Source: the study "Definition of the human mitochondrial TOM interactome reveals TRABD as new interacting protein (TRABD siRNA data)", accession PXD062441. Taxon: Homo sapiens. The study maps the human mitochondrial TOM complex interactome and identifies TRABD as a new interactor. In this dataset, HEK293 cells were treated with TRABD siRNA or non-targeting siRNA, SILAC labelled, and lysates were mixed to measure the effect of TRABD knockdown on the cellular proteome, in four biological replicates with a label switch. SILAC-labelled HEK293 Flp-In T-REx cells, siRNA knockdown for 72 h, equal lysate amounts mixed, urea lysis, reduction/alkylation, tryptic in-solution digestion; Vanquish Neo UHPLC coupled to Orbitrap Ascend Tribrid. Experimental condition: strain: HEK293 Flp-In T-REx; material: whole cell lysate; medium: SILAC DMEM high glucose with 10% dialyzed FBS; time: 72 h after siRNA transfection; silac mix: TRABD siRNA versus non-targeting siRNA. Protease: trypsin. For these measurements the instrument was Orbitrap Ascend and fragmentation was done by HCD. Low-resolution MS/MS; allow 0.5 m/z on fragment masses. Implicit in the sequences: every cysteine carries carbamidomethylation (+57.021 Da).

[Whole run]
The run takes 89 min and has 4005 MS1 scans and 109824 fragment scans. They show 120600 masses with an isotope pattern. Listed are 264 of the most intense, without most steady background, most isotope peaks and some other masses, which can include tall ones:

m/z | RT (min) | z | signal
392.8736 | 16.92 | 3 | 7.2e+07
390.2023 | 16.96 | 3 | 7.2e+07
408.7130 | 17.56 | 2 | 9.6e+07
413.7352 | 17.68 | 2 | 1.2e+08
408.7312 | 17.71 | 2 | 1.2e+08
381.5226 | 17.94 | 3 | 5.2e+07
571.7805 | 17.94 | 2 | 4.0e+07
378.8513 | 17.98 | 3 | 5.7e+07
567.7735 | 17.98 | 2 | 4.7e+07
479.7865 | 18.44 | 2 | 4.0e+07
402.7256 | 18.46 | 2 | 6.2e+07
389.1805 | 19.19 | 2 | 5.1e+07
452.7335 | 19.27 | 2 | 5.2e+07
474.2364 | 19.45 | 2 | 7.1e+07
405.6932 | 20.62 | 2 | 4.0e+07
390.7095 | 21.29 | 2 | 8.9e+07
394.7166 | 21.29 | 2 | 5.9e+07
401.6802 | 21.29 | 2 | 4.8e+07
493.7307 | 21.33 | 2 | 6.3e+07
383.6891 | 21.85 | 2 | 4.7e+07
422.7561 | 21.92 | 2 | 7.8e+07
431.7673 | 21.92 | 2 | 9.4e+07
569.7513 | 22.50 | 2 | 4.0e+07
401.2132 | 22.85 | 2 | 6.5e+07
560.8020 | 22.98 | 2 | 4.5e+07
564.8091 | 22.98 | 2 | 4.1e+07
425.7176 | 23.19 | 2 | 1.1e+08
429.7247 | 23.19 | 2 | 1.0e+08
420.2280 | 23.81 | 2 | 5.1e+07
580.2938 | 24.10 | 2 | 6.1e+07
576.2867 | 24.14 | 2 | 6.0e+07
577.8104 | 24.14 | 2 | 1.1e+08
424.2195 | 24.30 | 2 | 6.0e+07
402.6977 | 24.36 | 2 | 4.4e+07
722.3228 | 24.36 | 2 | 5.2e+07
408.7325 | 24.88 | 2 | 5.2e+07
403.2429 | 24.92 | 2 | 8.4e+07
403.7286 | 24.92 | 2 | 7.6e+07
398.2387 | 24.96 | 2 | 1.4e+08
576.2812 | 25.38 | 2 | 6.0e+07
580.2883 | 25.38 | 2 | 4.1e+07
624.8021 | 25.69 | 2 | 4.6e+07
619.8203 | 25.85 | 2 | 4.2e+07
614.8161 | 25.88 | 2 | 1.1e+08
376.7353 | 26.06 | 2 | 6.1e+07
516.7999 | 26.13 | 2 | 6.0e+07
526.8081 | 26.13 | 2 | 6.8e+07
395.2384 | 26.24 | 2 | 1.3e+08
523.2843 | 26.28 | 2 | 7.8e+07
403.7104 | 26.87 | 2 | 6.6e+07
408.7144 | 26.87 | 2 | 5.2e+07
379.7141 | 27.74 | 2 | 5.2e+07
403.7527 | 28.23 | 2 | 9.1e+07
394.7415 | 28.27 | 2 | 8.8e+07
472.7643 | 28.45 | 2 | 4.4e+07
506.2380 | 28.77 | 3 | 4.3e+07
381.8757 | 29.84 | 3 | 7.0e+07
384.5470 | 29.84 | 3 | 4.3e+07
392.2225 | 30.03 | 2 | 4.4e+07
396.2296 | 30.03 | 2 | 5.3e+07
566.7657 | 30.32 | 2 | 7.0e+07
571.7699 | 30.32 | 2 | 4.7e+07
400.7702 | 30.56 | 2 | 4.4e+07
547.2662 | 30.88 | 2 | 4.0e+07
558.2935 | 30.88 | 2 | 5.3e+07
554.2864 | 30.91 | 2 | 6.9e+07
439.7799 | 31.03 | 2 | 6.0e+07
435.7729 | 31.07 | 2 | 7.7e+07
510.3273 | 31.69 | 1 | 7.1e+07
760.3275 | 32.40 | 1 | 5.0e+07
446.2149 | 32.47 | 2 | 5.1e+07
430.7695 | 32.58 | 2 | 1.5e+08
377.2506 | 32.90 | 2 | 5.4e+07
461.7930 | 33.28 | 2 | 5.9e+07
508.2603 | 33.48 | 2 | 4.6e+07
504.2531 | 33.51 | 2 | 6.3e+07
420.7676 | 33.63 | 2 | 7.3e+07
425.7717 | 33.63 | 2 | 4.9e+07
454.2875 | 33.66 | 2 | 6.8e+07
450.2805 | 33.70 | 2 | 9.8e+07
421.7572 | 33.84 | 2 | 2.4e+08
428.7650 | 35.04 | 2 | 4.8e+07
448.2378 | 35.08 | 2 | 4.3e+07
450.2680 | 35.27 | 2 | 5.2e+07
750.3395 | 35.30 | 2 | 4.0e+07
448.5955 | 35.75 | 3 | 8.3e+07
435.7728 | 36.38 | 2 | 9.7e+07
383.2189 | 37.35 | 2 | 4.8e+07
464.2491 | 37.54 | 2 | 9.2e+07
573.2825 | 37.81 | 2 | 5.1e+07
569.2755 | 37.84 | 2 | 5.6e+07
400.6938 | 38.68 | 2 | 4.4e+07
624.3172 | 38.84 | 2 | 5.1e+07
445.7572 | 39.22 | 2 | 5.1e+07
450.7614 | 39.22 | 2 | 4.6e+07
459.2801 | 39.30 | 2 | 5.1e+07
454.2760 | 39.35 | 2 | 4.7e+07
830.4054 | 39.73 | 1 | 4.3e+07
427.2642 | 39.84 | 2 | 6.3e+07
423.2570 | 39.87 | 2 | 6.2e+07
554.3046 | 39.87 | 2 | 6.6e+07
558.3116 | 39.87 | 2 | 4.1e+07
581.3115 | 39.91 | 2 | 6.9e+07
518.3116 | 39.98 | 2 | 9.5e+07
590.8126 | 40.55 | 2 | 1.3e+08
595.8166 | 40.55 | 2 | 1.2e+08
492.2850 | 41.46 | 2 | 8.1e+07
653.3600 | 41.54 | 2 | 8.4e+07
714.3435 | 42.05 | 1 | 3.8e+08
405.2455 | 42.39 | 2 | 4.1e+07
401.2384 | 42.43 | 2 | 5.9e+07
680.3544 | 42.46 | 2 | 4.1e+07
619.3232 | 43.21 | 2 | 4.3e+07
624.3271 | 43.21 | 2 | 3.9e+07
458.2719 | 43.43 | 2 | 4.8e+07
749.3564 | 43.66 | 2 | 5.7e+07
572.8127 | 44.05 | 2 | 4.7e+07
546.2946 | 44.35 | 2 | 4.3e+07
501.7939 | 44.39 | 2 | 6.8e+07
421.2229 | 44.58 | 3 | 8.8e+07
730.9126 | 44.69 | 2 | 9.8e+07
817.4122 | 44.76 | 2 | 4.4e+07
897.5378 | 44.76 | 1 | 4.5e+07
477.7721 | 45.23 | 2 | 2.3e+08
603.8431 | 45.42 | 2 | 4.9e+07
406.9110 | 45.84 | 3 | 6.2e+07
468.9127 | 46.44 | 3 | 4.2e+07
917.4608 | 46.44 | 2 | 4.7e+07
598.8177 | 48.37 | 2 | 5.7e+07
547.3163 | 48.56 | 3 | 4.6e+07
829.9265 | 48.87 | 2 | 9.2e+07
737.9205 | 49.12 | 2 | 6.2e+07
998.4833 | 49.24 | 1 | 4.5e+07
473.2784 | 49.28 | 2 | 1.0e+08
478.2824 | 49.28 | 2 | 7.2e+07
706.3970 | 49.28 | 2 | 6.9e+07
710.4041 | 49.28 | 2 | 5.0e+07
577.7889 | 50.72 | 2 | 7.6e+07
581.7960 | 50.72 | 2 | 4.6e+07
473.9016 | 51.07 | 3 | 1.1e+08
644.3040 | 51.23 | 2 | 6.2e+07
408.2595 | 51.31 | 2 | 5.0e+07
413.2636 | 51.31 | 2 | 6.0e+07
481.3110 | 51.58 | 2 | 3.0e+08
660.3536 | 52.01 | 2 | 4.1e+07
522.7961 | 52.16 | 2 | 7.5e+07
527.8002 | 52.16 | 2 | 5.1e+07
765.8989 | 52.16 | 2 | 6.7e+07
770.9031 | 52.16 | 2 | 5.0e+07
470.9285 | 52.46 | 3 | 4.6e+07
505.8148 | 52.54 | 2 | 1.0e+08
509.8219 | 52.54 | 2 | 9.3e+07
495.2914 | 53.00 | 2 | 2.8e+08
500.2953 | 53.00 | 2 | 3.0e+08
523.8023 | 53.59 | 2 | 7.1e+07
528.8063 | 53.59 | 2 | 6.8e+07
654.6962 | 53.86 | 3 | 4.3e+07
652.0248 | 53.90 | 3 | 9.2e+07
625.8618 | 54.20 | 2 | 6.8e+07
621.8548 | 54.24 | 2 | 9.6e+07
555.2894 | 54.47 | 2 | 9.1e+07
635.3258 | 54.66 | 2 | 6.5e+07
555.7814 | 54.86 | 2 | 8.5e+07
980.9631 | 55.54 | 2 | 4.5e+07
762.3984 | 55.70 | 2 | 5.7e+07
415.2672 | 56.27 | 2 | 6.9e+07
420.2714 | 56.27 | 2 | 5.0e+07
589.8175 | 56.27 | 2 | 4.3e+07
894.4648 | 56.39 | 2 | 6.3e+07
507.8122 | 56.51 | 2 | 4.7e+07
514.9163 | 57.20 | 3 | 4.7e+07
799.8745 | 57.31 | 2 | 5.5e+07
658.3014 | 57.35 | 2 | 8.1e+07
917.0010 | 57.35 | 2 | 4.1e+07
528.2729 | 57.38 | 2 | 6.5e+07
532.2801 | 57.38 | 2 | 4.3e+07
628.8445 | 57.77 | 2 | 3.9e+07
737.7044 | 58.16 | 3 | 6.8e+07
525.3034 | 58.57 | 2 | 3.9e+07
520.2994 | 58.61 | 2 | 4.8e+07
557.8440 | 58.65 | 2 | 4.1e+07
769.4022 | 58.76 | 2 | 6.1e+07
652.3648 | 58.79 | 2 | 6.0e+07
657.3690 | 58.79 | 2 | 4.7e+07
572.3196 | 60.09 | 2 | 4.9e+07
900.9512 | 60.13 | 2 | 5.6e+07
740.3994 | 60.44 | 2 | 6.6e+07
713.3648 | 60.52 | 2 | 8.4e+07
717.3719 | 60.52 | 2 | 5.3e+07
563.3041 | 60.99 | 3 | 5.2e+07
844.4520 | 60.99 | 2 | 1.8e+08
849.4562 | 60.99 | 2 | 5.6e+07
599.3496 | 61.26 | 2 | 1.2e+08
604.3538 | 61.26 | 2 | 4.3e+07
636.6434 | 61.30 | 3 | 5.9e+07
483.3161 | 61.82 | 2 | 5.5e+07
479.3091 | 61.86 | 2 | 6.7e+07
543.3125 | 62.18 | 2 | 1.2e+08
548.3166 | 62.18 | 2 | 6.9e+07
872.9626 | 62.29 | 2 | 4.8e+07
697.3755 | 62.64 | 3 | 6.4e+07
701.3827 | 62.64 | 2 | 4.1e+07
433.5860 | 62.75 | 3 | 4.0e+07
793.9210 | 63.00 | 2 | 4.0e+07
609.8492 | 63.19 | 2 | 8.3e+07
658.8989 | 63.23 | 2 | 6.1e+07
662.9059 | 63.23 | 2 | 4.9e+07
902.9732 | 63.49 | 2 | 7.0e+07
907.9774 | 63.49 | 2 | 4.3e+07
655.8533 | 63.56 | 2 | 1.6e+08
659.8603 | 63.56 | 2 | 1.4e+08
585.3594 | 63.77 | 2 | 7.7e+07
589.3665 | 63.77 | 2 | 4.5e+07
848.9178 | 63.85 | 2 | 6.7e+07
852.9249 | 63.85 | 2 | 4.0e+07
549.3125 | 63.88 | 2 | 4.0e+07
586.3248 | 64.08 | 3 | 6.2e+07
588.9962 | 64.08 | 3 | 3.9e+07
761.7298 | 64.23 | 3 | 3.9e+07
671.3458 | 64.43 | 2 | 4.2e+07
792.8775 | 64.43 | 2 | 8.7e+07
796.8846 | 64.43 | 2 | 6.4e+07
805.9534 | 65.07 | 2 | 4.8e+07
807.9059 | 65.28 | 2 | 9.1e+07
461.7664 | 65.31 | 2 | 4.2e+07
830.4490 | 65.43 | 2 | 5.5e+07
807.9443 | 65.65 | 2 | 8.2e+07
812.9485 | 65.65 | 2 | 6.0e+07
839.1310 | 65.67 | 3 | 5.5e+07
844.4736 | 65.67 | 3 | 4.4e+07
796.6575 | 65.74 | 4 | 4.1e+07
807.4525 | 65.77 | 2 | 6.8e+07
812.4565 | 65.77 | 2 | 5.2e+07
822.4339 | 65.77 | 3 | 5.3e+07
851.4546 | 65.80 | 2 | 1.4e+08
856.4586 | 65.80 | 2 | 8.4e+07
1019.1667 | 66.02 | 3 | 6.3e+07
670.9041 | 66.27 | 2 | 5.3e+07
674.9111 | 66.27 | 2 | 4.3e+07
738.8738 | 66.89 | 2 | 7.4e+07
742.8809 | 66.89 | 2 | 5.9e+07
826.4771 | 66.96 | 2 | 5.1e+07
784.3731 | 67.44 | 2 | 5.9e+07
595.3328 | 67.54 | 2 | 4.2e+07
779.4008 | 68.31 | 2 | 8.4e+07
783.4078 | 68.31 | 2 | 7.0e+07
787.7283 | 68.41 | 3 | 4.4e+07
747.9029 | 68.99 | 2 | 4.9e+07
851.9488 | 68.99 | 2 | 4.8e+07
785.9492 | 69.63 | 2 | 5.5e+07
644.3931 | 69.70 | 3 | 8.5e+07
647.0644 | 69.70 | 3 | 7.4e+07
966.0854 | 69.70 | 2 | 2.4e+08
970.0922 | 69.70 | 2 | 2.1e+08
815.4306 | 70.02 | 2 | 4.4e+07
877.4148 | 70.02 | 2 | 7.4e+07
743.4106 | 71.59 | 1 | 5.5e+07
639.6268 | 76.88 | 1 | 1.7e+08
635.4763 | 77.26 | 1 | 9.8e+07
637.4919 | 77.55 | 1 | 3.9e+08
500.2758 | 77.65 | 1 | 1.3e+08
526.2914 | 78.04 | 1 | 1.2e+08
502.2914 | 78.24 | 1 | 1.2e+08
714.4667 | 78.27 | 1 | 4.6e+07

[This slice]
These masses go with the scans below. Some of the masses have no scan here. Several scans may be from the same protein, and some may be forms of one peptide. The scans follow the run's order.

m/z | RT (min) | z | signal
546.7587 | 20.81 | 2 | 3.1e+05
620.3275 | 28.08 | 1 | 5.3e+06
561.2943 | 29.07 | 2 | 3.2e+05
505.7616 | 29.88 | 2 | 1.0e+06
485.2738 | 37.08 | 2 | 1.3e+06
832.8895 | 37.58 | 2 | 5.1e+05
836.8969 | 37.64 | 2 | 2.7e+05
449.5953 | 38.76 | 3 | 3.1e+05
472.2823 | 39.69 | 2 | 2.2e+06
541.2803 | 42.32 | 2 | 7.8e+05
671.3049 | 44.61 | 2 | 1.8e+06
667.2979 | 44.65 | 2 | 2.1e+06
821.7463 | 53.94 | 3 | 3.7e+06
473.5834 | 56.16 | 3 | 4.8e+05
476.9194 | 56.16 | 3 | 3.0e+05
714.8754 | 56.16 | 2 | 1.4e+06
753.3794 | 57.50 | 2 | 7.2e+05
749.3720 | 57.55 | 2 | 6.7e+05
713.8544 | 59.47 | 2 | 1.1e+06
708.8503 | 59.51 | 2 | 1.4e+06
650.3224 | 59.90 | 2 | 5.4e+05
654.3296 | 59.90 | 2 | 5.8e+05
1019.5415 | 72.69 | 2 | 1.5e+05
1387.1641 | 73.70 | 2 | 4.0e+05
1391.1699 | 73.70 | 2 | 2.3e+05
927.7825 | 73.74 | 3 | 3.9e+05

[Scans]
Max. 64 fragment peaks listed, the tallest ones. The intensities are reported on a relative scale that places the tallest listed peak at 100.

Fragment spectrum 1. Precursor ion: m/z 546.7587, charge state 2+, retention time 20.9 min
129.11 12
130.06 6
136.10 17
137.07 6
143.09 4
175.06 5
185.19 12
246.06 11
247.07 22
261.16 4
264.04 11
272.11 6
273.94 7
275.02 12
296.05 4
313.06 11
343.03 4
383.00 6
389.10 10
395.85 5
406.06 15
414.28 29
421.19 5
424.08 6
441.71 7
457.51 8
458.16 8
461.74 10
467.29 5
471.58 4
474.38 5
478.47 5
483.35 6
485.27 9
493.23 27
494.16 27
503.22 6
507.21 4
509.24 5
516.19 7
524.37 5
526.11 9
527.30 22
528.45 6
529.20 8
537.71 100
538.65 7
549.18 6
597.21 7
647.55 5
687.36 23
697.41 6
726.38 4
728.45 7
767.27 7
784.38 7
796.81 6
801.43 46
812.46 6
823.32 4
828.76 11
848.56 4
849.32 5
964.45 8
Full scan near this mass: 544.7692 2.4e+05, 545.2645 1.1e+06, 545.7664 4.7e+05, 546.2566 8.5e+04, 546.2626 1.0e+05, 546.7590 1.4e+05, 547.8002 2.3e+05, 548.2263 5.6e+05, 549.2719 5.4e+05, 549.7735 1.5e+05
Interpreted peaks: 185.19 (y1 +R(+10)), 313.06 (y2 +Q), 414.28 (y3 +T), 527.30 (y4 +L), 687.36 (y5 +C), 801.43 (y6 +N), 964.45 (y7 +Y), 406.06 (b3 +QYN), 509.24 (y4-H2O), 784.38 (y6-NH3), 275.02 (b2-NH3), 389.10 (b3-NH3), 549.18 (b4-NH3), 264.04 (a2), 537.71 (p-H2O++), 136.10 (immonium Y), 528.45 (y4 isotope)
Candidate peptides:
1) QYNCLTQR(+10): very high, 99%
From: Probable U3 small nucleolar RNA-associated protein 11 (UTP11, Q9Y3A2)

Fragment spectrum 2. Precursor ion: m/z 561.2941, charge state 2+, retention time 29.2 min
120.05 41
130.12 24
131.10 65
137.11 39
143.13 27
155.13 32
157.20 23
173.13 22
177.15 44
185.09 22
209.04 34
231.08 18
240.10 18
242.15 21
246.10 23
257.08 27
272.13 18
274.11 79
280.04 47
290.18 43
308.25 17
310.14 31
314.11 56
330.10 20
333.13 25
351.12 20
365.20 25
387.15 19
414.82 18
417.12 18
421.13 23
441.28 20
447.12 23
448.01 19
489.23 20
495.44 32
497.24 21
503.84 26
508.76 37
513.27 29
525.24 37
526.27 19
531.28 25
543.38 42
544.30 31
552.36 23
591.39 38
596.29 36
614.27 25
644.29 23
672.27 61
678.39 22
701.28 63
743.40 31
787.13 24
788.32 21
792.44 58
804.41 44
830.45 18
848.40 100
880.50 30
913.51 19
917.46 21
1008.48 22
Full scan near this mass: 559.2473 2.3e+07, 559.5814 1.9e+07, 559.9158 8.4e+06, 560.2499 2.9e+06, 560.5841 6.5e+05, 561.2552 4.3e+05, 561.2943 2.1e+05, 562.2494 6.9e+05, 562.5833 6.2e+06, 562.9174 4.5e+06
Interpreted peaks: 310.14 (y2 +YK), 591.39 (y5 +PAI), 678.39 (y6 +S), 792.44 (y7 +N), 231.08 (b2 +ET), 330.10 (b3 +V), 531.28 (b5 +NS), 130.12 (y1-NH3), 513.27 (b5-H2O), 552.36 (p-H2O++)
Candidate peptides:
1) ETVNSPAIYK: high, 90%
From: Probable U3 small nucleolar RNA-associated protein 11 (UTP11, Q9Y3A2)

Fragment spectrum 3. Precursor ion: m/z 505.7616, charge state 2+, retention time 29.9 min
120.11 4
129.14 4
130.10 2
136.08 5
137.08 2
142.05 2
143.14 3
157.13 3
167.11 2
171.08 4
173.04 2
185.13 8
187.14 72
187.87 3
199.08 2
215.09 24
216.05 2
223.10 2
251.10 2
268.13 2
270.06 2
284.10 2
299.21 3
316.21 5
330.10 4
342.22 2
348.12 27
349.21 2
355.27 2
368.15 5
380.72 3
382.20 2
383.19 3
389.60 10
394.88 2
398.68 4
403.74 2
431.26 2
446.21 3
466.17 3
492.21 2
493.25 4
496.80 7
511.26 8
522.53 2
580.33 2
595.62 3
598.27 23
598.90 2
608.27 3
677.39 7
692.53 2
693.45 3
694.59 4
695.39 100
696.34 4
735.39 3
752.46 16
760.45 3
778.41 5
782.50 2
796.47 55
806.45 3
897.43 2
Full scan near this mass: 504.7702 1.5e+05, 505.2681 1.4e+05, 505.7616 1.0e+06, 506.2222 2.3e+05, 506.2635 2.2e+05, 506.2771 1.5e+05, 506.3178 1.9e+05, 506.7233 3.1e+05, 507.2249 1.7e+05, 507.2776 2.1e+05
Interpreted peaks: 185.13 (y1 +R(+10)), 348.12 (y2 +Y), 511.26 (y3 +Y), 598.27 (y4 +S), 695.39 (y5 +P), 796.47 (y6 +T), 398.68 (y6++), 215.09 (b2 +TL), 316.21 (b3 +T), 330.10 (y2-H2O), 493.25 (y3-H2O), 580.33 (y4-H2O), 677.39 (y5-H2O), 778.41 (y6-H2O), 389.60 (y6-H2O++), 187.14 (a2), 496.80 (p-H2O++), 136.08 (immonium Y), 696.34 (y5 isotope)
Candidate peptides:
1) TLTPSYYR(+10): very high, 99%
From: Ras-related protein Rab-18 (RAB18, Q9NP72)

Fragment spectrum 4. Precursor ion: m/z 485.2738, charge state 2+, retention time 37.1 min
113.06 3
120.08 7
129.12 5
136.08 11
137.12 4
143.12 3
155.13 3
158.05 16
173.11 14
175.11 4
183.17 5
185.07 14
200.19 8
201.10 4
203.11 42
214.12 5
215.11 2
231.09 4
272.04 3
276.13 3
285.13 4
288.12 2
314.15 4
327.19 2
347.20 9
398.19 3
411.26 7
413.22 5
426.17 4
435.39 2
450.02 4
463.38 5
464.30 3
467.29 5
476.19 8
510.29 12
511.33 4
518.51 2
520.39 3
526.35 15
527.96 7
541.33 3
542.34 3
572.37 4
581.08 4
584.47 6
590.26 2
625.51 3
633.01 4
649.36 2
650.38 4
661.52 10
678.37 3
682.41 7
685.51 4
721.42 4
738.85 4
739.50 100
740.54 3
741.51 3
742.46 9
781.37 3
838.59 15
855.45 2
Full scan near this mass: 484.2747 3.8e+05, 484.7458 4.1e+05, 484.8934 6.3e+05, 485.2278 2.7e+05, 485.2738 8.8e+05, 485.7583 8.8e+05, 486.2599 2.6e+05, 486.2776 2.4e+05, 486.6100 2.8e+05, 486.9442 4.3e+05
Interpreted peaks: 185.07 (y1 +R(+10)), 314.15 (y2 +E), 413.22 (y3 +V), 526.35 (y4 +L), 682.41 (y6 +GV), 739.50 (y7 +G), 838.59 (y8 +V), 231.09 (b2 +MV), 288.12 (b3 +G), 721.42 (y7-H2O), 327.19 (b4-H2O), 426.17 (b5-H2O), 203.11 (a2), 740.54 (y7 isotope)
Candidate peptides:
1) MVGGVLVER(+10): very high, 99%
From: Prefoldin subunit 2 (PFDN2, Q9UHV9)

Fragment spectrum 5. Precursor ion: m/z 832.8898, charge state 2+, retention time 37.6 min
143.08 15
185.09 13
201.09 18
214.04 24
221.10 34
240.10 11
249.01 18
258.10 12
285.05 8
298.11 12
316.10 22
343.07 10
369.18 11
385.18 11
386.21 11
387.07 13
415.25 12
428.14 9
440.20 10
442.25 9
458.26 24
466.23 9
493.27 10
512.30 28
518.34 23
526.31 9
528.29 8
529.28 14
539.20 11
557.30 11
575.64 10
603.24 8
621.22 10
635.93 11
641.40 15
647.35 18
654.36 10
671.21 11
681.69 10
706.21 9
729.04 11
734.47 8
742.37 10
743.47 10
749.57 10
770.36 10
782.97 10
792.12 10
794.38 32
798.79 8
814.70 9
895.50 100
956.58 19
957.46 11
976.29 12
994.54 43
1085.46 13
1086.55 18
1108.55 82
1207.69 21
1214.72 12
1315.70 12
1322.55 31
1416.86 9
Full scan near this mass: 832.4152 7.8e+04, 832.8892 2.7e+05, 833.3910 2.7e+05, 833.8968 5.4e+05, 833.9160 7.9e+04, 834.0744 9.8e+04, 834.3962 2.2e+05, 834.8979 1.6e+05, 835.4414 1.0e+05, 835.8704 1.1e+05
Interpreted peaks: 518.34 (y4), 647.35 (y5 +E), 794.38 (y6 +F), 895.50 (y7 +T), 994.54 (y8 +V), 1108.55 (y9 +N), 1207.69 (y10 +V), 1322.55 (y11 +D), 143.08 (b2 +AA), 214.04 (b3 +A), 343.07 (b4 +E), 458.26 (b5 +D), 557.30 (b6 +V), 671.21 (b7 +N), 770.36 (b8 +V), 385.18 (y3-H2O), 386.21 (y3-NH3), 440.20 (b5-H2O), 539.20 (b6-H2O), 654.36 (b7-NH3), 529.28 (a6)
Candidate peptides:
1) AAAEDVNVTFEDQQK: very high, 99%
From: Prefoldin subunit 4 (PFDN4, Q9NQP4)

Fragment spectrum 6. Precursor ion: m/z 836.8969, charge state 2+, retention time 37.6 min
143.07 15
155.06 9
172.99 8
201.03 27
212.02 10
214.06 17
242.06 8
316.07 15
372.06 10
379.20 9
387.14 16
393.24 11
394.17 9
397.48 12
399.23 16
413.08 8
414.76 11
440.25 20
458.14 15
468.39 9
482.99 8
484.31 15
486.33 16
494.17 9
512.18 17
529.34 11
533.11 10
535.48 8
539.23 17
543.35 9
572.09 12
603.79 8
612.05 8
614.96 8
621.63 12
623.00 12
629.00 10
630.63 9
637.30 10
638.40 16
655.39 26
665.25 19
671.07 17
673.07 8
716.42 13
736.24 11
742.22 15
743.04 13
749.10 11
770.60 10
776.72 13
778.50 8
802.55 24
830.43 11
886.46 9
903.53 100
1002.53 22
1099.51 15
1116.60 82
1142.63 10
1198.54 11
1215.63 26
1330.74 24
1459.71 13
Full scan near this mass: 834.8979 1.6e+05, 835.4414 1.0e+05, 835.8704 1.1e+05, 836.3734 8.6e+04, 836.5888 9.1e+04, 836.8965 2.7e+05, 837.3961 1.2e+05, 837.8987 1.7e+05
Against scan 5, the neutral mass is about 8.01 Da heavier. Shared peaks include scan 5's b2, b3 and b5. Moved by the same mass: scan 5's y5 to 655.39, y6 to 802.55, y7 to 903.53, y8 to 1002.53, y9 to 1116.60.
Interpreted peaks: 155.06 (y1 +K(+8)), 655.39 (y5), 802.55 (y6 +F), 903.53 (y7 +T), 1002.53 (y8 +V), 1116.60 (y9 +N), 1215.63 (y10 +V), 1330.74 (y11 +D), 1459.71 (y12 +E), 143.07 (b2 +AA), 214.06 (b3 +A), 458.14 (b5 +ED), 393.24 (y3-H2O), 637.30 (y5-H2O), 638.40 (y5-NH3), 886.46 (y7-NH3), 1099.51 (y9-NH3), 1198.54 (y10-NH3), 440.25 (b5-H2O), 539.23 (b6-H2O), 529.34 (a6)
Candidate peptides:
1) AAAEDVNVTFEDQQK(+8): very high, 99%
From: Prefoldin subunit 4 (PFDN4, Q9NQP4)

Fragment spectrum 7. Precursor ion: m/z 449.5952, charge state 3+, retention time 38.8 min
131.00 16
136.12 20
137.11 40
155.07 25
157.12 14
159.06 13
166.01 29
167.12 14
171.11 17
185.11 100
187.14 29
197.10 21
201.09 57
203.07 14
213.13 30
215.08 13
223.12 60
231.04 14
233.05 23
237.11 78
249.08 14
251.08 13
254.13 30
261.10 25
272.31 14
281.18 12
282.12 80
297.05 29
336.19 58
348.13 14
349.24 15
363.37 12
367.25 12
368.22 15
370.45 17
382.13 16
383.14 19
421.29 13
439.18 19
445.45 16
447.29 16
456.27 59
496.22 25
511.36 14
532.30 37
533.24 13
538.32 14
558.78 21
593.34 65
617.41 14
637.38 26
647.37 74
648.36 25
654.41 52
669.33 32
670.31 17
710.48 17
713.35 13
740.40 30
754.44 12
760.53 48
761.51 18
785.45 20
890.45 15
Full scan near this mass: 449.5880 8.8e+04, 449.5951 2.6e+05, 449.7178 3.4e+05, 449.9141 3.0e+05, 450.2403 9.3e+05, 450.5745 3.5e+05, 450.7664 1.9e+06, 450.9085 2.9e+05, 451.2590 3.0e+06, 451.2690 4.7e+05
Interpreted peaks: 155.07 (y1 +K(+8)), 254.13 (y2 +V), 383.14 (y3 +E), 496.22 (y4 +I), 754.44 (y6 +EE), 890.45 (y7 +K(+8)), 617.41 (y10++ +TEL), 215.08 (b2 +IT), 593.34 (b5 +ELK(+8)), 297.05 (b5++), 137.11 (y1-H2O), 197.10 (b2-H2O), 439.18 (b4-H2O), 187.14 (a2)
Candidate peptides:
1) ITELK(+8)EEIEVK(+8): very high, 99%
From: Prefoldin subunit 4 (PFDN4, Q9NQP4)

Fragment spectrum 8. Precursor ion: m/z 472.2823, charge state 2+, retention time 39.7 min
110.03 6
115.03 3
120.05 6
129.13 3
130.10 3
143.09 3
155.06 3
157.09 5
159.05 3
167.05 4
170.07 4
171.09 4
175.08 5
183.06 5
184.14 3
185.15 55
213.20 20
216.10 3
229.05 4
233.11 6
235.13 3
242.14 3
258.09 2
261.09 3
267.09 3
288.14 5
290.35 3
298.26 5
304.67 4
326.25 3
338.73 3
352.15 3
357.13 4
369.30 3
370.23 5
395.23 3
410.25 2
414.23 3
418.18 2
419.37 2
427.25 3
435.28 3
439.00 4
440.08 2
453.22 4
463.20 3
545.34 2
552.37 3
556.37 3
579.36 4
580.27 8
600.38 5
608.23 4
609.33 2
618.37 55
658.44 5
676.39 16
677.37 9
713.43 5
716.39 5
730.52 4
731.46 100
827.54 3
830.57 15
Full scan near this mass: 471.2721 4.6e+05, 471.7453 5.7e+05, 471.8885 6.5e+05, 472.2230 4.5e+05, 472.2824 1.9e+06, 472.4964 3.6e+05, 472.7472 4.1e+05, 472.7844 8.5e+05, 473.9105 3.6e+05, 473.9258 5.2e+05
Interpreted peaks: 242.14 (y2 +GR(+10)), 370.23 (y3 +Q), 618.37 (y5 +FT), 731.46 (y6 +I), 830.57 (y7 +V), 213.20 (b2 +IV), 326.25 (b3 +I), 600.38 (y5-H2O), 713.43 (y6-H2O), 556.37 (b5-H2O), 298.26 (a3), 185.15 (y1 or a2), 120.05 (immonium F)
Candidate peptides:
1) IVIFTQGR(+10): very high, 99%
From: Adenosine kinase (ADK, P55263)

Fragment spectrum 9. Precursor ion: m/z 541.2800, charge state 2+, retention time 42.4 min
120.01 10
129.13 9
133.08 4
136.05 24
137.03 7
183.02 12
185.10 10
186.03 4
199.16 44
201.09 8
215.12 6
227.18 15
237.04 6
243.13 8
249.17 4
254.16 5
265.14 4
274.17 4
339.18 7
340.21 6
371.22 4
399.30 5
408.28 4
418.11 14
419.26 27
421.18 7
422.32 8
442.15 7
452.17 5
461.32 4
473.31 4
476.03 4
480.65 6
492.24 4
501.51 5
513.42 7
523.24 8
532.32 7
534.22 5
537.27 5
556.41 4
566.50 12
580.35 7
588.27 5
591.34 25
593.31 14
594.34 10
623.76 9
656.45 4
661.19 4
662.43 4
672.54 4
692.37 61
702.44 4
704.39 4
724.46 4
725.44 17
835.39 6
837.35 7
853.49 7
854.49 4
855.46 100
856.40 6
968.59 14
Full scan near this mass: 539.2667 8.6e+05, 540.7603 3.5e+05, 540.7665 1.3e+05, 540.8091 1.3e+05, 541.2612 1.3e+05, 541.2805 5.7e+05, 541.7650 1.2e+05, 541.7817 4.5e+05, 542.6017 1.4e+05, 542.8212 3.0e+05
Interpreted peaks: 185.10 (y1 +R(+10)), 419.26 (y3 +FS), 534.22 (y4 +D), 591.34 (y5 +G), 692.37 (y6 +T), 855.46 (y7 +Y), 968.59 (y8 +L), 227.18 (b2 +LL), 254.16 (y2-H2O), 837.35 (y7-H2O), 473.31 (b4-H2O), 199.16 (a2), 532.32 (p-H2O++), 120.01 (immonium F), 136.05 (immonium Y), 856.40 (y7 isotope)
Candidate peptides:
1) LLYTGDFSR(+10): very high, 99%
From: Cleavage and polyadenylation specificity factor subunit 3 (CPSF3, Q9UKF6)

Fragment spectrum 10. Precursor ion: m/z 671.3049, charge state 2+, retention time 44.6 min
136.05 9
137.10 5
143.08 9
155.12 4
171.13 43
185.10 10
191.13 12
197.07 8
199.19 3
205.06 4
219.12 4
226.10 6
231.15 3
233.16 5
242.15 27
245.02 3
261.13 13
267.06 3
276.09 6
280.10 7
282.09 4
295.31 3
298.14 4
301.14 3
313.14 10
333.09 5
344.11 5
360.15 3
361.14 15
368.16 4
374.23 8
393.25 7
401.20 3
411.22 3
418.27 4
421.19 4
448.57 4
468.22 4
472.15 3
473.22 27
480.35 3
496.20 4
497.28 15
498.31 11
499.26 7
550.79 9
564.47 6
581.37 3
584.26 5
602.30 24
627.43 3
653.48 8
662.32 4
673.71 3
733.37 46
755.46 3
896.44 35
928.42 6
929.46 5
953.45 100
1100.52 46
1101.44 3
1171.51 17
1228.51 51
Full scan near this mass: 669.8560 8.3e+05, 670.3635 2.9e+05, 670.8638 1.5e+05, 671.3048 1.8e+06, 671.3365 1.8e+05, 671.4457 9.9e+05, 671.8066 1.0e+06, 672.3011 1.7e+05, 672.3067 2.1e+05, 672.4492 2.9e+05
Interpreted peaks: 155.12 (y1 +K(+8)), 226.10 (y2 +A), 313.14 (y3 +S), 473.22 (y4 +C), 602.30 (y5 +E), 733.37 (y6 +M), 896.44 (y7 +Y), 953.45 (y8 +G), 1100.52 (y9 +F), 550.79 (y9++), 1171.51 (y10 +A), 1228.51 (y11 +G), 171.13 (b2 +IG), 242.15 (b3 +A), 584.26 (y5-H2O), 143.08 (a2), 361.14 (a4), 418.27 (a5), 581.37 (a6), 662.32 (p-H2O++), 136.05 (immonium Y), 1101.44 (y9 isotope)
Candidate peptides:
1) IGAFGYMECSAK(+8): very high, 99%
From: Transforming protein RhoA (RHOA, P61586)

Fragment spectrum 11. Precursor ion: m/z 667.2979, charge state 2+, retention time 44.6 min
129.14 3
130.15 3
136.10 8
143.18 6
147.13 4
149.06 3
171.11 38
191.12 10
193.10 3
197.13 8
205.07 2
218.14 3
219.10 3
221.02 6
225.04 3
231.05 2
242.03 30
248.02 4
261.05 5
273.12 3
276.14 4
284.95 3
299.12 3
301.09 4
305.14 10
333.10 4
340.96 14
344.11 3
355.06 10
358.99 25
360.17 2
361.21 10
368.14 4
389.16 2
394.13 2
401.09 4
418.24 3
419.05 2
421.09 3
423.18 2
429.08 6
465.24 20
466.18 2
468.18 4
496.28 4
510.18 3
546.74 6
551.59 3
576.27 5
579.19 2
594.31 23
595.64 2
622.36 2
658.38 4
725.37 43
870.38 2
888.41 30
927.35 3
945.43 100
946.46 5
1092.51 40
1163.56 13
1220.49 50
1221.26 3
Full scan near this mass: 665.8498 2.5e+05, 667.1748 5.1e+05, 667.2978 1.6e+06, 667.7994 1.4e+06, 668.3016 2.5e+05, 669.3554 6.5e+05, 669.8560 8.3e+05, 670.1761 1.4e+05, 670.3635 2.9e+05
Relative to scan 10, the neutral mass is about 8.01 Da lighter. The peaks in common include scan 10's b2 and b3. Shifted by that mass: that scan's y1 to 147.13, y2 to 218.14, y3 to 305.14, y4 to 465.24, y5 to 594.31.
Interpreted peaks: 147.13 (y1 +K), 218.14 (y2 +A), 305.14 (y3 +S), 465.24 (y4 +C), 594.31 (y5 +E), 725.37 (y6 +M), 888.41 (y7 +Y), 945.43 (y8 +G), 1092.51 (y9 +F), 546.74 (y9++), 1163.56 (y10 +A), 1220.49 (y11 +G), 171.11 (b2 +IG), 242.03 (b3 +A), 389.16 (b4 +F), 129.14 (y1-H2O), 130.15 (y1-NH3), 576.27 (y5-H2O), 870.38 (y7-H2O), 927.35 (y8-H2O), 143.18 (a2), 361.21 (a4), 418.24 (a5), 658.38 (p-H2O++), 136.10 (immonium Y), 466.18 (y4 isotope), 946.46 (y8 isotope)
Candidate peptides:
1) IGAFGYMECSAK: very high, 99%
From: Transforming protein RhoA (RHOA, P61586)

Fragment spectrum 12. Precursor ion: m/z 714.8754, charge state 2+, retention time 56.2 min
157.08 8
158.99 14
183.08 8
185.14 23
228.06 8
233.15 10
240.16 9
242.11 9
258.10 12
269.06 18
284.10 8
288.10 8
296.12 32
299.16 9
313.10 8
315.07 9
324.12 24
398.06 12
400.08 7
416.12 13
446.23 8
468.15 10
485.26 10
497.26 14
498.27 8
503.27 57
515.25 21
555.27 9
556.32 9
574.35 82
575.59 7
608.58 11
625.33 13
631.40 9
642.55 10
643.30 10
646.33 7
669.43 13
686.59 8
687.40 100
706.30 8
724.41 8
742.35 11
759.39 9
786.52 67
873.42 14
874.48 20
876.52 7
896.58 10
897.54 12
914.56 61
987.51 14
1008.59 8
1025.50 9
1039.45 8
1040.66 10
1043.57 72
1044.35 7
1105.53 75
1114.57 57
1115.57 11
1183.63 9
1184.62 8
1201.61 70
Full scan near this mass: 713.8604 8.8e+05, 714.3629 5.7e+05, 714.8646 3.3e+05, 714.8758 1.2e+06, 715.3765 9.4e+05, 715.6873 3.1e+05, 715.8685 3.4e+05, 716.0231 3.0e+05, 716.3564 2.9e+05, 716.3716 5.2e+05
Interpreted peaks: 185.14 (y1 +R(+10)), 299.16 (y2 +N), 446.23 (y3 +F), 503.27 (y4 +G), 574.35 (y5 +A), 687.40 (y6 +I), 786.52 (y7 +V), 914.56 (y8 +Q), 1043.57 (y9 +E), 1114.57 (y10 +A), 1201.61 (y11 +S), 686.59 (y13++ +AV), 228.06 (b3 +GAV), 315.07 (b4 +S), 515.25 (b6 +AE), 643.30 (b7 +Q), 742.35 (b8 +V), 485.26 (y4-H2O), 669.43 (y6-H2O), 897.54 (y8-NH3), 1183.63 (y11-H2O), 497.26 (b6-H2O), 625.33 (b7-H2O), 724.41 (b8-H2O), 1115.57 (y10 isotope)
Candidate peptides:
1) GAVSAEQVIAGFNR(+10): very high, 99%
From: Prefoldin subunit 2 (PFDN2, Q9UHV9)

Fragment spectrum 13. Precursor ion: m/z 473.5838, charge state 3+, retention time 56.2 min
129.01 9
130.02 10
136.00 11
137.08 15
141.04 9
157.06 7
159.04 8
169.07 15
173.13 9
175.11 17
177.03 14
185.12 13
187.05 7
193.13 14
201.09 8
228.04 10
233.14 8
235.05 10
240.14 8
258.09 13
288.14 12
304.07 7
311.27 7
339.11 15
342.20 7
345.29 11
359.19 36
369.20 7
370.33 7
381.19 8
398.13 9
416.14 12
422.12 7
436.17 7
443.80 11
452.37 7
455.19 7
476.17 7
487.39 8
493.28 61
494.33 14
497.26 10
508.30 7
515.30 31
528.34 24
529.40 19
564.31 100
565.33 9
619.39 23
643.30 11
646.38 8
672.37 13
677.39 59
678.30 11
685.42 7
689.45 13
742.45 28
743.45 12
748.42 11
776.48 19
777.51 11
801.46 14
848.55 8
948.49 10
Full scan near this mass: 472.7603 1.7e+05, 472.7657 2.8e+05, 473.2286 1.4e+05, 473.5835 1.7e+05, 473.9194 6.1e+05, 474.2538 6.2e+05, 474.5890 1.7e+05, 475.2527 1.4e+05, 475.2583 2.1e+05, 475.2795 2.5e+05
Relative to scan 12, the neutral mass is about 10.01 Da lighter. Shared peaks include that scan's b6, b7 and b8. Shifted by that mass: scan 12's y1 to 175.11, y3 to 436.17, y4 to 493.28, y5 to 564.31, y6 to 677.39.
Interpreted peaks: 175.11 (y1 +R), 436.17 (y3 +FN), 493.28 (y4 +G), 564.31 (y5 +A), 677.39 (y6 +I), 776.48 (y7 +V), 129.01 (b2 +GA), 515.30 (b6), 643.30 (b7 +Q), 742.45 (b8 +V), 157.06 (y1-H2O), 476.17 (y4-NH3), 508.30 (y9-H2O++), 497.26 (b6-H2O), 494.33 (y4 isotope), 565.33 (y5 isotope), 678.30 (y6 isotope), 743.45 (b8 isotope), 777.51 (y7 isotope)
Candidate peptides:
1) GAVSAEQVIAGFNR: very high, 99%
From: Prefoldin subunit 2 (PFDN2, Q9UHV9)

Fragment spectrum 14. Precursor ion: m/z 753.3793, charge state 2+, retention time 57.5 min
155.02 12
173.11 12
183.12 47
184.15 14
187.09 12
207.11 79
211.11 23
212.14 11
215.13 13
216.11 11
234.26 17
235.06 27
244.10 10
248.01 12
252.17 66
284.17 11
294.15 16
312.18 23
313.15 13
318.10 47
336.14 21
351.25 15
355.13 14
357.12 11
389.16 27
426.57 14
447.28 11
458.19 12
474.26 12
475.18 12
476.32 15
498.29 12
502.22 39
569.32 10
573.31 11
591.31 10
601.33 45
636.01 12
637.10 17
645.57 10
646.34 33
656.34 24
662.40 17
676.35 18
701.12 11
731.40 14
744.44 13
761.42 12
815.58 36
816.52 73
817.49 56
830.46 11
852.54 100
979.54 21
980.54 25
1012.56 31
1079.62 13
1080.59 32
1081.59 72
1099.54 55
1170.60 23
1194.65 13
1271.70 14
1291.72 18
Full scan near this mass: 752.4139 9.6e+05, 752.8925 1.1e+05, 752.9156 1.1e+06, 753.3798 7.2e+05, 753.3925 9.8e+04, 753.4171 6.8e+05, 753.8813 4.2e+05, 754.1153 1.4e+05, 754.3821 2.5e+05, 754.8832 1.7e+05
Interpreted peaks: 155.02 (y1 +K(+8)), 252.17 (y2 +P), 351.25 (y3 +V), 498.29 (y4 +F), 569.32 (y5 +A), 656.34 (y6 +S), 852.54 (y8 +PV), 1012.56 (y9 +C), 1099.54 (y10 +S), 1170.60 (y11 +A), 1271.70 (y12 +T), 235.06 (b2 +SF), 336.14 (b3 +T), 318.10 (b3-H2O), 389.16 (b4-H2O), 207.11 (a2), 744.44 (p-H2O++)
Candidate peptides:
1) SFTASCPVSAFVPK(+8): very high, 99%
From: Oxaloacetate tautomerase FAHD1, mitochondrial (FAHD1, Q6P587)

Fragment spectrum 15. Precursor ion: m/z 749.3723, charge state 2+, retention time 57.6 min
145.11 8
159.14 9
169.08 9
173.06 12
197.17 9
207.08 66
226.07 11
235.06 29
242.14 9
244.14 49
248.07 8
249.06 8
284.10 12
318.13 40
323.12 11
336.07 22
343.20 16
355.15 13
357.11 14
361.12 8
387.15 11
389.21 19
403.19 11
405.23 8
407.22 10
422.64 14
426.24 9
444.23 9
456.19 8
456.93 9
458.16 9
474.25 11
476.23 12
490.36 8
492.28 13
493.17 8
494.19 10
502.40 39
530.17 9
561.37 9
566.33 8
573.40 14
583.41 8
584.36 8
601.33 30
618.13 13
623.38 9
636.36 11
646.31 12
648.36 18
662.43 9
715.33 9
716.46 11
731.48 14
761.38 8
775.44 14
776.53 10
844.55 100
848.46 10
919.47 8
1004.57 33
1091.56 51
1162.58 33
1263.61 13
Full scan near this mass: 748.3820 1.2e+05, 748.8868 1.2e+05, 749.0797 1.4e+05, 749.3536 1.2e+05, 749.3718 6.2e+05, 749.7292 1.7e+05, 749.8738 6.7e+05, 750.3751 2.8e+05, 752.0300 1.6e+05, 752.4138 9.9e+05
Compared with scan 14, the neutral mass is about 8.01 Da lighter. Recurring here: that scan's b2 and b3. Moved by the same mass: scan 14's y2 to 244.14, y3 to 343.20, y4 to 490.36, y5 to 561.37, y6 to 648.36.
Interpreted peaks: 244.14 (y2 +PK), 343.20 (y3 +V), 490.36 (y4 +F), 561.37 (y5 +A), 648.36 (y6 +S), 844.55 (y8 +PV), 422.64 (y8++), 1004.57 (y9 +C), 1091.56 (y10 +S), 1162.58 (y11 +A), 1263.61 (y12 +T), 235.06 (b2 +SF), 336.07 (b3 +T), 407.22 (b4 +A), 494.19 (b5 +S), 226.07 (y2-H2O), 318.13 (b3-H2O), 389.21 (b4-H2O), 476.23 (b5-H2O), 919.47 (b9-H2O), 207.08 (a2)
Candidate peptides:
1) SFTASCPVSAFVPK: very high, 99%
From: Oxaloacetate tautomerase FAHD1, mitochondrial (FAHD1, Q6P587)

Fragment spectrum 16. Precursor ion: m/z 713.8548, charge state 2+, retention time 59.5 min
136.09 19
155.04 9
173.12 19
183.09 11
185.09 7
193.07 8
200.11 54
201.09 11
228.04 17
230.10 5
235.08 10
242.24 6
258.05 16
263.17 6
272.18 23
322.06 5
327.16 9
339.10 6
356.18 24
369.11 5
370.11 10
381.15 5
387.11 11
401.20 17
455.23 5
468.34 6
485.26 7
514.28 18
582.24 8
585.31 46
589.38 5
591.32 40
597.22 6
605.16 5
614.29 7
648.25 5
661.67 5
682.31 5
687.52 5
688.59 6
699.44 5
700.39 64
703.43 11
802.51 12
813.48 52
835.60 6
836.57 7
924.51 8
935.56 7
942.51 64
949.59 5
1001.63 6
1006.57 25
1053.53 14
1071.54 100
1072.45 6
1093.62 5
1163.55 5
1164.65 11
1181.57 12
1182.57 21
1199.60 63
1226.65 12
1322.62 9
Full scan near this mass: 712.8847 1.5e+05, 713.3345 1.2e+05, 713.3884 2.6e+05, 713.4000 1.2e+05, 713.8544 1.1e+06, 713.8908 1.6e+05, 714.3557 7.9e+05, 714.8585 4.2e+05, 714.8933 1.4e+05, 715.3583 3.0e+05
Interpreted peaks: 185.09 (y1 +R(+10)), 272.18 (y2 +S), 401.20 (y3 +E), 514.28 (y4 +L), 585.31 (y5 +A), 700.39 (y6 +D), 813.48 (y7 +I), 942.51 (y8 +E), 1071.54 (y9 +E), 1199.60 (y10 +Q), 228.04 (b2 +NL), 356.18 (b3 +Q), 485.26 (b4 +E), 614.29 (b5 +E), 682.31 (y6-H2O), 924.51 (y8-H2O), 1053.53 (y9-H2O), 1181.57 (y10-H2O), 1182.57 (y10-NH3), 591.32 (y10-H2O++), 339.10 (b3-NH3), 468.34 (b4-NH3), 597.22 (b5-NH3), 200.11 (a2), 699.44 (a6), 1072.45 (y9 isotope)
Candidate peptides:
1) NLQEEIDALESR(+10): very high, 99%
From: Prefoldin subunit 4 (PFDN4, Q9NQP4)

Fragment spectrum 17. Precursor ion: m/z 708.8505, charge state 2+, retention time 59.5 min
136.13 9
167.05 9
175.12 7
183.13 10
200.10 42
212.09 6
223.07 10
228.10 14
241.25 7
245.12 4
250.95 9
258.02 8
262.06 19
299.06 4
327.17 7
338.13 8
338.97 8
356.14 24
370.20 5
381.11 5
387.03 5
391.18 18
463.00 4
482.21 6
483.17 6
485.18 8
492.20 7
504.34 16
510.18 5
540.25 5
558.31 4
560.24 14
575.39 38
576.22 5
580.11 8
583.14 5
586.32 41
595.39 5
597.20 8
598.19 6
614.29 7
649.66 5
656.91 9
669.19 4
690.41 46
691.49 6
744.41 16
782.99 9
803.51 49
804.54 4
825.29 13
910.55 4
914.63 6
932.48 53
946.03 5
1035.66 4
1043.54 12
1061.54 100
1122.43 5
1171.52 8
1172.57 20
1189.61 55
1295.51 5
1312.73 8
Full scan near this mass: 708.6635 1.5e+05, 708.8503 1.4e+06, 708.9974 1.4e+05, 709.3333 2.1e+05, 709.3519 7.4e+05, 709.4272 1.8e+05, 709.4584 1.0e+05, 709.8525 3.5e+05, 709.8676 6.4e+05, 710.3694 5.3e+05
Against scan 16, the neutral mass is about 10.01 Da lighter. Shared peaks include that scan's b2, b3, b4 and b5. Moved by the same mass: scan 16's y1 to 175.12, y2 to 262.06, y3 to 391.18, y4 to 504.34, y5 to 575.39.
Interpreted peaks: 175.12 (y1 +R), 262.06 (y2 +S), 391.18 (y3 +E), 504.34 (y4 +L), 575.39 (y5 +A), 690.41 (y6 +D), 803.51 (y7 +I), 932.48 (y8 +E), 1061.54 (y9 +E), 1189.61 (y10 +Q), 595.39 (y10++), 228.10 (b2 +NL), 356.14 (b3 +Q), 485.18 (b4 +E), 614.29 (b5 +E), 245.12 (y2-NH3), 558.31 (y5-NH3), 914.63 (y8-H2O), 1043.54 (y9-H2O), 1171.52 (y10-H2O), 1172.57 (y10-NH3), 338.13 (b3-H2O), 597.20 (b5-NH3), 825.29 (b7-NH3), 200.10 (a2), 586.32 (a5 or y10-H2O++), 576.22 (y5 isotope), 691.49 (y6 isotope), 804.54 (y7 isotope)
Candidate peptides:
1) NLQEEIDALESR: very high, 99%
From: Prefoldin subunit 4 (PFDN4, Q9NQP4)

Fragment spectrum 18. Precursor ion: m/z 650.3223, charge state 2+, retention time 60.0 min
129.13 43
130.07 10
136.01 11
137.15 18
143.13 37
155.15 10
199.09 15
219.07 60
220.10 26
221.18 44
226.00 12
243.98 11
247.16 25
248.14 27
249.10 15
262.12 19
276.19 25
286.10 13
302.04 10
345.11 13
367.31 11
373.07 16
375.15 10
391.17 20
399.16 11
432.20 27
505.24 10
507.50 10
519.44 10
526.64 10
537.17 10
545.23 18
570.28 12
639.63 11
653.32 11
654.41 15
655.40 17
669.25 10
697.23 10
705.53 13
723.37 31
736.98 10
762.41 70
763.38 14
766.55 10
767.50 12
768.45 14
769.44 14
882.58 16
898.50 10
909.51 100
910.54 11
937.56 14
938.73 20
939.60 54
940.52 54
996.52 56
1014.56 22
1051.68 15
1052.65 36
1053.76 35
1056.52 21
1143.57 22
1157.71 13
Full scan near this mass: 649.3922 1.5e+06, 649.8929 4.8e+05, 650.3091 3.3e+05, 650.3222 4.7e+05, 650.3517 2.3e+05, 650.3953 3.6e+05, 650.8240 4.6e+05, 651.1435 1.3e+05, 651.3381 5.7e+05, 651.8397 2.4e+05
Interpreted peaks: 262.12 (y2 +DK), 375.15 (y3 +I), 432.20 (y4 +G), 545.23 (y5 +I), 762.41 (y7 +GC), 909.51 (y8 +F), 1056.52 (y9 +F), 143.13 (b2 +AA), 391.17 (b4 +TF), 129.13 (y1-H2O), 763.38 (y7 isotope), 910.54 (y8 isotope)
Candidate peptides:
1) AATFFGCIGIDK: very high, 99%
From: Adenosine kinase (ADK, P55263)

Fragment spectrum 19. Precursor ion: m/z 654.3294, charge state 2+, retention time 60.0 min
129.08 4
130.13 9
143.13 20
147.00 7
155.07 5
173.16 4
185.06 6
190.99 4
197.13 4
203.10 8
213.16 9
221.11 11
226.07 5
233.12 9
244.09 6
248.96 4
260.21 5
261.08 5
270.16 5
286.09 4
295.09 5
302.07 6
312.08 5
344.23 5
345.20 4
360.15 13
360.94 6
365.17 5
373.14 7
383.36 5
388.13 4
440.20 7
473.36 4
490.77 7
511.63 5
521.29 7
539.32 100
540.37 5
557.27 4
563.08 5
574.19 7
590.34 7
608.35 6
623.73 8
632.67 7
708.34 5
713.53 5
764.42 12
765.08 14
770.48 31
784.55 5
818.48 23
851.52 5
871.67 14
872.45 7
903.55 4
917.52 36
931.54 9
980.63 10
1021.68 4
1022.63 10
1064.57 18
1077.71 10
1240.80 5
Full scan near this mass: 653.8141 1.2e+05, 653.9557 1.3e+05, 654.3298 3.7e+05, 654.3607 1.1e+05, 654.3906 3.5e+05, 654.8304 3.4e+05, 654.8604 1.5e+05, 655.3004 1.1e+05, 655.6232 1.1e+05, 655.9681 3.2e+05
Relative to scan 18, this peptide measures about 8.01 Da heavier. Shared peaks include scan 18's b2. Shifted by that mass: that scan's y2 to 270.16, y3 to 383.36, y4 to 440.20, y7 to 770.48, y8 to 917.52.
Interpreted peaks: 155.07 (y1 +K(+8)), 270.16 (y2 +D), 383.36 (y3 +I), 440.20 (y4 +G), 713.53 (y6 +CI), 770.48 (y7 +G), 917.52 (y8 +F), 1064.57 (y9 +F), 143.13 (b2 +AA), 244.09 (b3 +T), 365.17 (y3-H2O), 226.07 (b3-H2O), 373.14 (b4-H2O), 521.29 (b5-NH3)
Candidate peptides:
1) AATFFGCIGIDK(+8): very high, 99%
From: Adenosine kinase (ADK, P55263)

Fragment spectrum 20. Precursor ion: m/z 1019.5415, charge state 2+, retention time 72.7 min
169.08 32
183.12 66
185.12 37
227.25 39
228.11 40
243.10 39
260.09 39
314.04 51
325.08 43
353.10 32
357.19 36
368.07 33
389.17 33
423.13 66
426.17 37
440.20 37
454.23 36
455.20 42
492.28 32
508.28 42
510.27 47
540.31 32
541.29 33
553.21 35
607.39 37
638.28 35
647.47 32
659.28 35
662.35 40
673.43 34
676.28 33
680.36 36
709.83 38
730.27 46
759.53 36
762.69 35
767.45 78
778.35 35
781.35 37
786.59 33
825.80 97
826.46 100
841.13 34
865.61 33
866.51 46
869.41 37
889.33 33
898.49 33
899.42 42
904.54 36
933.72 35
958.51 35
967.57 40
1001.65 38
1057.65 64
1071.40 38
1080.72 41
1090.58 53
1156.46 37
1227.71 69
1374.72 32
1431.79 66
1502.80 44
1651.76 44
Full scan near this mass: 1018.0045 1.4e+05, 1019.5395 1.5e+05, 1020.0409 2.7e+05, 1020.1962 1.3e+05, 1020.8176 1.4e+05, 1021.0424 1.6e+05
Interpreted peaks: 454.23 (y4), 680.36 (y6 +PE), 767.45 (y7 +S), 866.51 (y8 +V), 967.57 (y9 +T), 1080.72 (y10 +L), 1227.71 (y11 +F), 1374.72 (y12 +F), 1431.79 (y13 +G), 1502.80 (y14 +A), 260.09 (b2 +VC), 423.13 (b3 +Y), 607.39 (b5 +IA), 958.51 (b8 +GFF)
Candidate peptides:
1) VCYIAGFFLTVSPESVLK(+8): very high, 99%
From: Adenosine kinase (ADK, P55263)

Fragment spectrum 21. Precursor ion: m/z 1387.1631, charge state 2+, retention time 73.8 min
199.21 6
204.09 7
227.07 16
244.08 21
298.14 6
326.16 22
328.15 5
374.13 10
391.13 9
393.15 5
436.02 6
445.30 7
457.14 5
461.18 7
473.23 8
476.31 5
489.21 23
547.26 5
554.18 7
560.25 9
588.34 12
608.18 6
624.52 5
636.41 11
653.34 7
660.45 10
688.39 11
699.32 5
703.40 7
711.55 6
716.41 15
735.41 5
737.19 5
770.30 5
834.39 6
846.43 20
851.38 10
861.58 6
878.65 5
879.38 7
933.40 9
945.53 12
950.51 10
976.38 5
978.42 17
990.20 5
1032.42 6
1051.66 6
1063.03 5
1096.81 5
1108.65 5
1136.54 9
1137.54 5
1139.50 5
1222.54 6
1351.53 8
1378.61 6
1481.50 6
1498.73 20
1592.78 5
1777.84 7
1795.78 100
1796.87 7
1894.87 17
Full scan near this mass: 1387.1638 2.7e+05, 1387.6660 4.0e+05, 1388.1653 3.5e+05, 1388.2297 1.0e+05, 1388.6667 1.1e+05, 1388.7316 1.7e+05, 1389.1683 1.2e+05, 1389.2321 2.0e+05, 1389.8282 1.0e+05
Interpreted peaks: 204.09 (y2 +GK), 547.26 (y5 +EVD), 660.45 (y6 +I), 846.43 (y8 +AD), 945.53 (y9 +V), 1108.65 (y10 +Y), 1222.54 (y11 +N), 1351.53 (y12 +E), 1498.73 (y13 +F), 1795.78 (y16 +PTV), 1894.87 (y17 +V), 244.08 (b2 +DQ), 391.13 (b3 +F), 716.41 (b6 +PEV), 879.38 (b7 +Y), 978.42 (b8 +V), 1777.84 (y16-H2O), 227.07 (b2-NH3), 374.13 (b3-NH3), 699.32 (b6-NH3), 688.39 (a6), 851.38 (a7), 950.51 (a8), 1796.87 (y16 isotope)
Candidate peptides:
1) DQFPEVYVPTVFENYVADIEVDGK: very high, 99%
From: Transforming protein RhoA (RHOA, P61586)

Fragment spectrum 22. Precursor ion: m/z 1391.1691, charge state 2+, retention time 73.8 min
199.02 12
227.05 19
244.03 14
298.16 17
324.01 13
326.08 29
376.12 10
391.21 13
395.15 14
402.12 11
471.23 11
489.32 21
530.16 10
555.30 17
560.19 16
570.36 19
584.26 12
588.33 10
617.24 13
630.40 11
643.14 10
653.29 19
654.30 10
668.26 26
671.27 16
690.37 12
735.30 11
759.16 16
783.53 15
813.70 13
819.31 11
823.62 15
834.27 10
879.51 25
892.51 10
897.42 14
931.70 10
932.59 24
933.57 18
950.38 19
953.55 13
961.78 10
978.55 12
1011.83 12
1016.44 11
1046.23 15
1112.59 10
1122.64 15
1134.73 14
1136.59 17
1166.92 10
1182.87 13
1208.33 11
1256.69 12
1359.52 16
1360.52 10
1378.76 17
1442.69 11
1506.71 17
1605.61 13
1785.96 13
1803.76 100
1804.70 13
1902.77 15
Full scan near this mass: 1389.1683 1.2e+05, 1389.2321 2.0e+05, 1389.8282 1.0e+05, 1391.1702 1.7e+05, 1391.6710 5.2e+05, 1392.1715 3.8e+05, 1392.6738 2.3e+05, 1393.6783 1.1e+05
Compared with scan 21, this peptide measures about 8.01 Da heavier. Shared peaks include scan 21's b2, b3, b7 and b8. Moved by the same mass: scan 21's y5 to 555.30, y6 to 668.26, y9 to 953.55, y12 to 1359.52, y13 to 1506.71.
Interpreted peaks: 555.30 (y5), 668.26 (y6 +I), 783.53 (y7 +D), 953.55 (y9 +VA), 1359.52 (y12 +ENY), 1506.71 (y13 +F), 1605.61 (y14 +V), 1803.76 (y16 +PT), 1902.77 (y17 +V), 244.03 (b2 +DQ), 391.21 (b3 +F), 617.24 (b5 +PE), 879.51 (b7 +VY), 978.55 (b8 +V), 227.05 (b2-NH3), 471.23 (b4-NH3), 950.38 (a8), 1360.52 (y12 isotope), 1804.70 (y16 isotope)
Candidate peptides:
1) DQFPEVYVPTVFENYVADIEVDGK(+8): very high, 99%
From: Transforming protein RhoA (RHOA, P61586)

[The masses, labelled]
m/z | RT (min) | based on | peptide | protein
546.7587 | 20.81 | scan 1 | QYNCLTQR(+10) | UTP11
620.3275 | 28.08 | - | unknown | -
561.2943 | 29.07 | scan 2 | ETVNSPAIYK | UTP11
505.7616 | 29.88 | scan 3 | TLTPSYYR(+10) | RAB18
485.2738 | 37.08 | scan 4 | MVGGVLVER(+10) | PFDN2
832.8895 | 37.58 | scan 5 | AAAEDVNVTFEDQQK | PFDN4
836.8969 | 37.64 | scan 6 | AAAEDVNVTFEDQQK(+8) | PFDN4
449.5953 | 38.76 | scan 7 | ITELK(+8)EEIEVK(+8) | PFDN4
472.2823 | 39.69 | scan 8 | IVIFTQGR(+10) | ADK
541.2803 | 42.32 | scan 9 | LLYTGDFSR(+10) | CPSF3
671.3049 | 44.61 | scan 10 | IGAFGYMECSAK(+8) | RHOA
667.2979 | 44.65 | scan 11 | IGAFGYMECSAK | RHOA
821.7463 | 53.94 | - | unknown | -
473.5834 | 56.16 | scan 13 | GAVSAEQVIAGFNR | PFDN2
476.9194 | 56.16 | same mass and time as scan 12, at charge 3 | GAVSAEQVIAGFNR(+10) | PFDN2
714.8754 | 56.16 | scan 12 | GAVSAEQVIAGFNR(+10) | PFDN2
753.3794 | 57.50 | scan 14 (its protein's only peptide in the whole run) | SFTASCPVSAFVPK(+8) | FAHD1 (rests on one peptide)
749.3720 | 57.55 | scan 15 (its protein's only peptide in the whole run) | SFTASCPVSAFVPK | FAHD1 (rests on one peptide)
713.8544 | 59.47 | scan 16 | NLQEEIDALESR(+10) | PFDN4
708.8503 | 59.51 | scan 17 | NLQEEIDALESR | PFDN4
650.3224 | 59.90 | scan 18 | AATFFGCIGIDK | ADK
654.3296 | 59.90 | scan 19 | AATFFGCIGIDK(+8) | ADK
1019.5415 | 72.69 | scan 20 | VCYIAGFFLTVSPESVLK(+8) | ADK
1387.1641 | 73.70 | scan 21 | DQFPEVYVPTVFENYVADIEVDGK | RHOA
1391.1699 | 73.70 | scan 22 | DQFPEVYVPTVFENYVADIEVDGK(+8) | RHOA
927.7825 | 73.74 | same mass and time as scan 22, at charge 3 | DQFPEVYVPTVFENYVADIEVDGK(+8) | RHOA

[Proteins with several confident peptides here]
- Scans 1 and 2: 2 peptides of Probable U3 small nucleolar RNA-associated protein 11 (UTP11, Q9Y3A2). These scans cover residues 198-205 and 237-246 of its 253 residues.
- Scans 4, 12 and 13: 2 peptides of Prefoldin subunit 2 (PFDN2, Q9UHV9). These scans cover residues 19-32 and 73-81 of its 154 residues.
- Scans 5, 6, 7, 16 and 17: 3 peptides of Prefoldin subunit 4 (PFDN4, Q9NQP4). These scans cover residues 8-22, 33-43 and 93-104 of its 134 residues.
- Scans 8, 18, 19 and 20: 3 peptides of Adenosine kinase (ADK, P55263). These scans cover residues 100-111, 181-198 and 278-285 of its 362 residues.
- Scans 10, 11, 21 and 22: 2 peptides of Transforming protein RhoA (RHOA, P61586). These scans cover residues 28-51 and 151-162 of its 193 residues.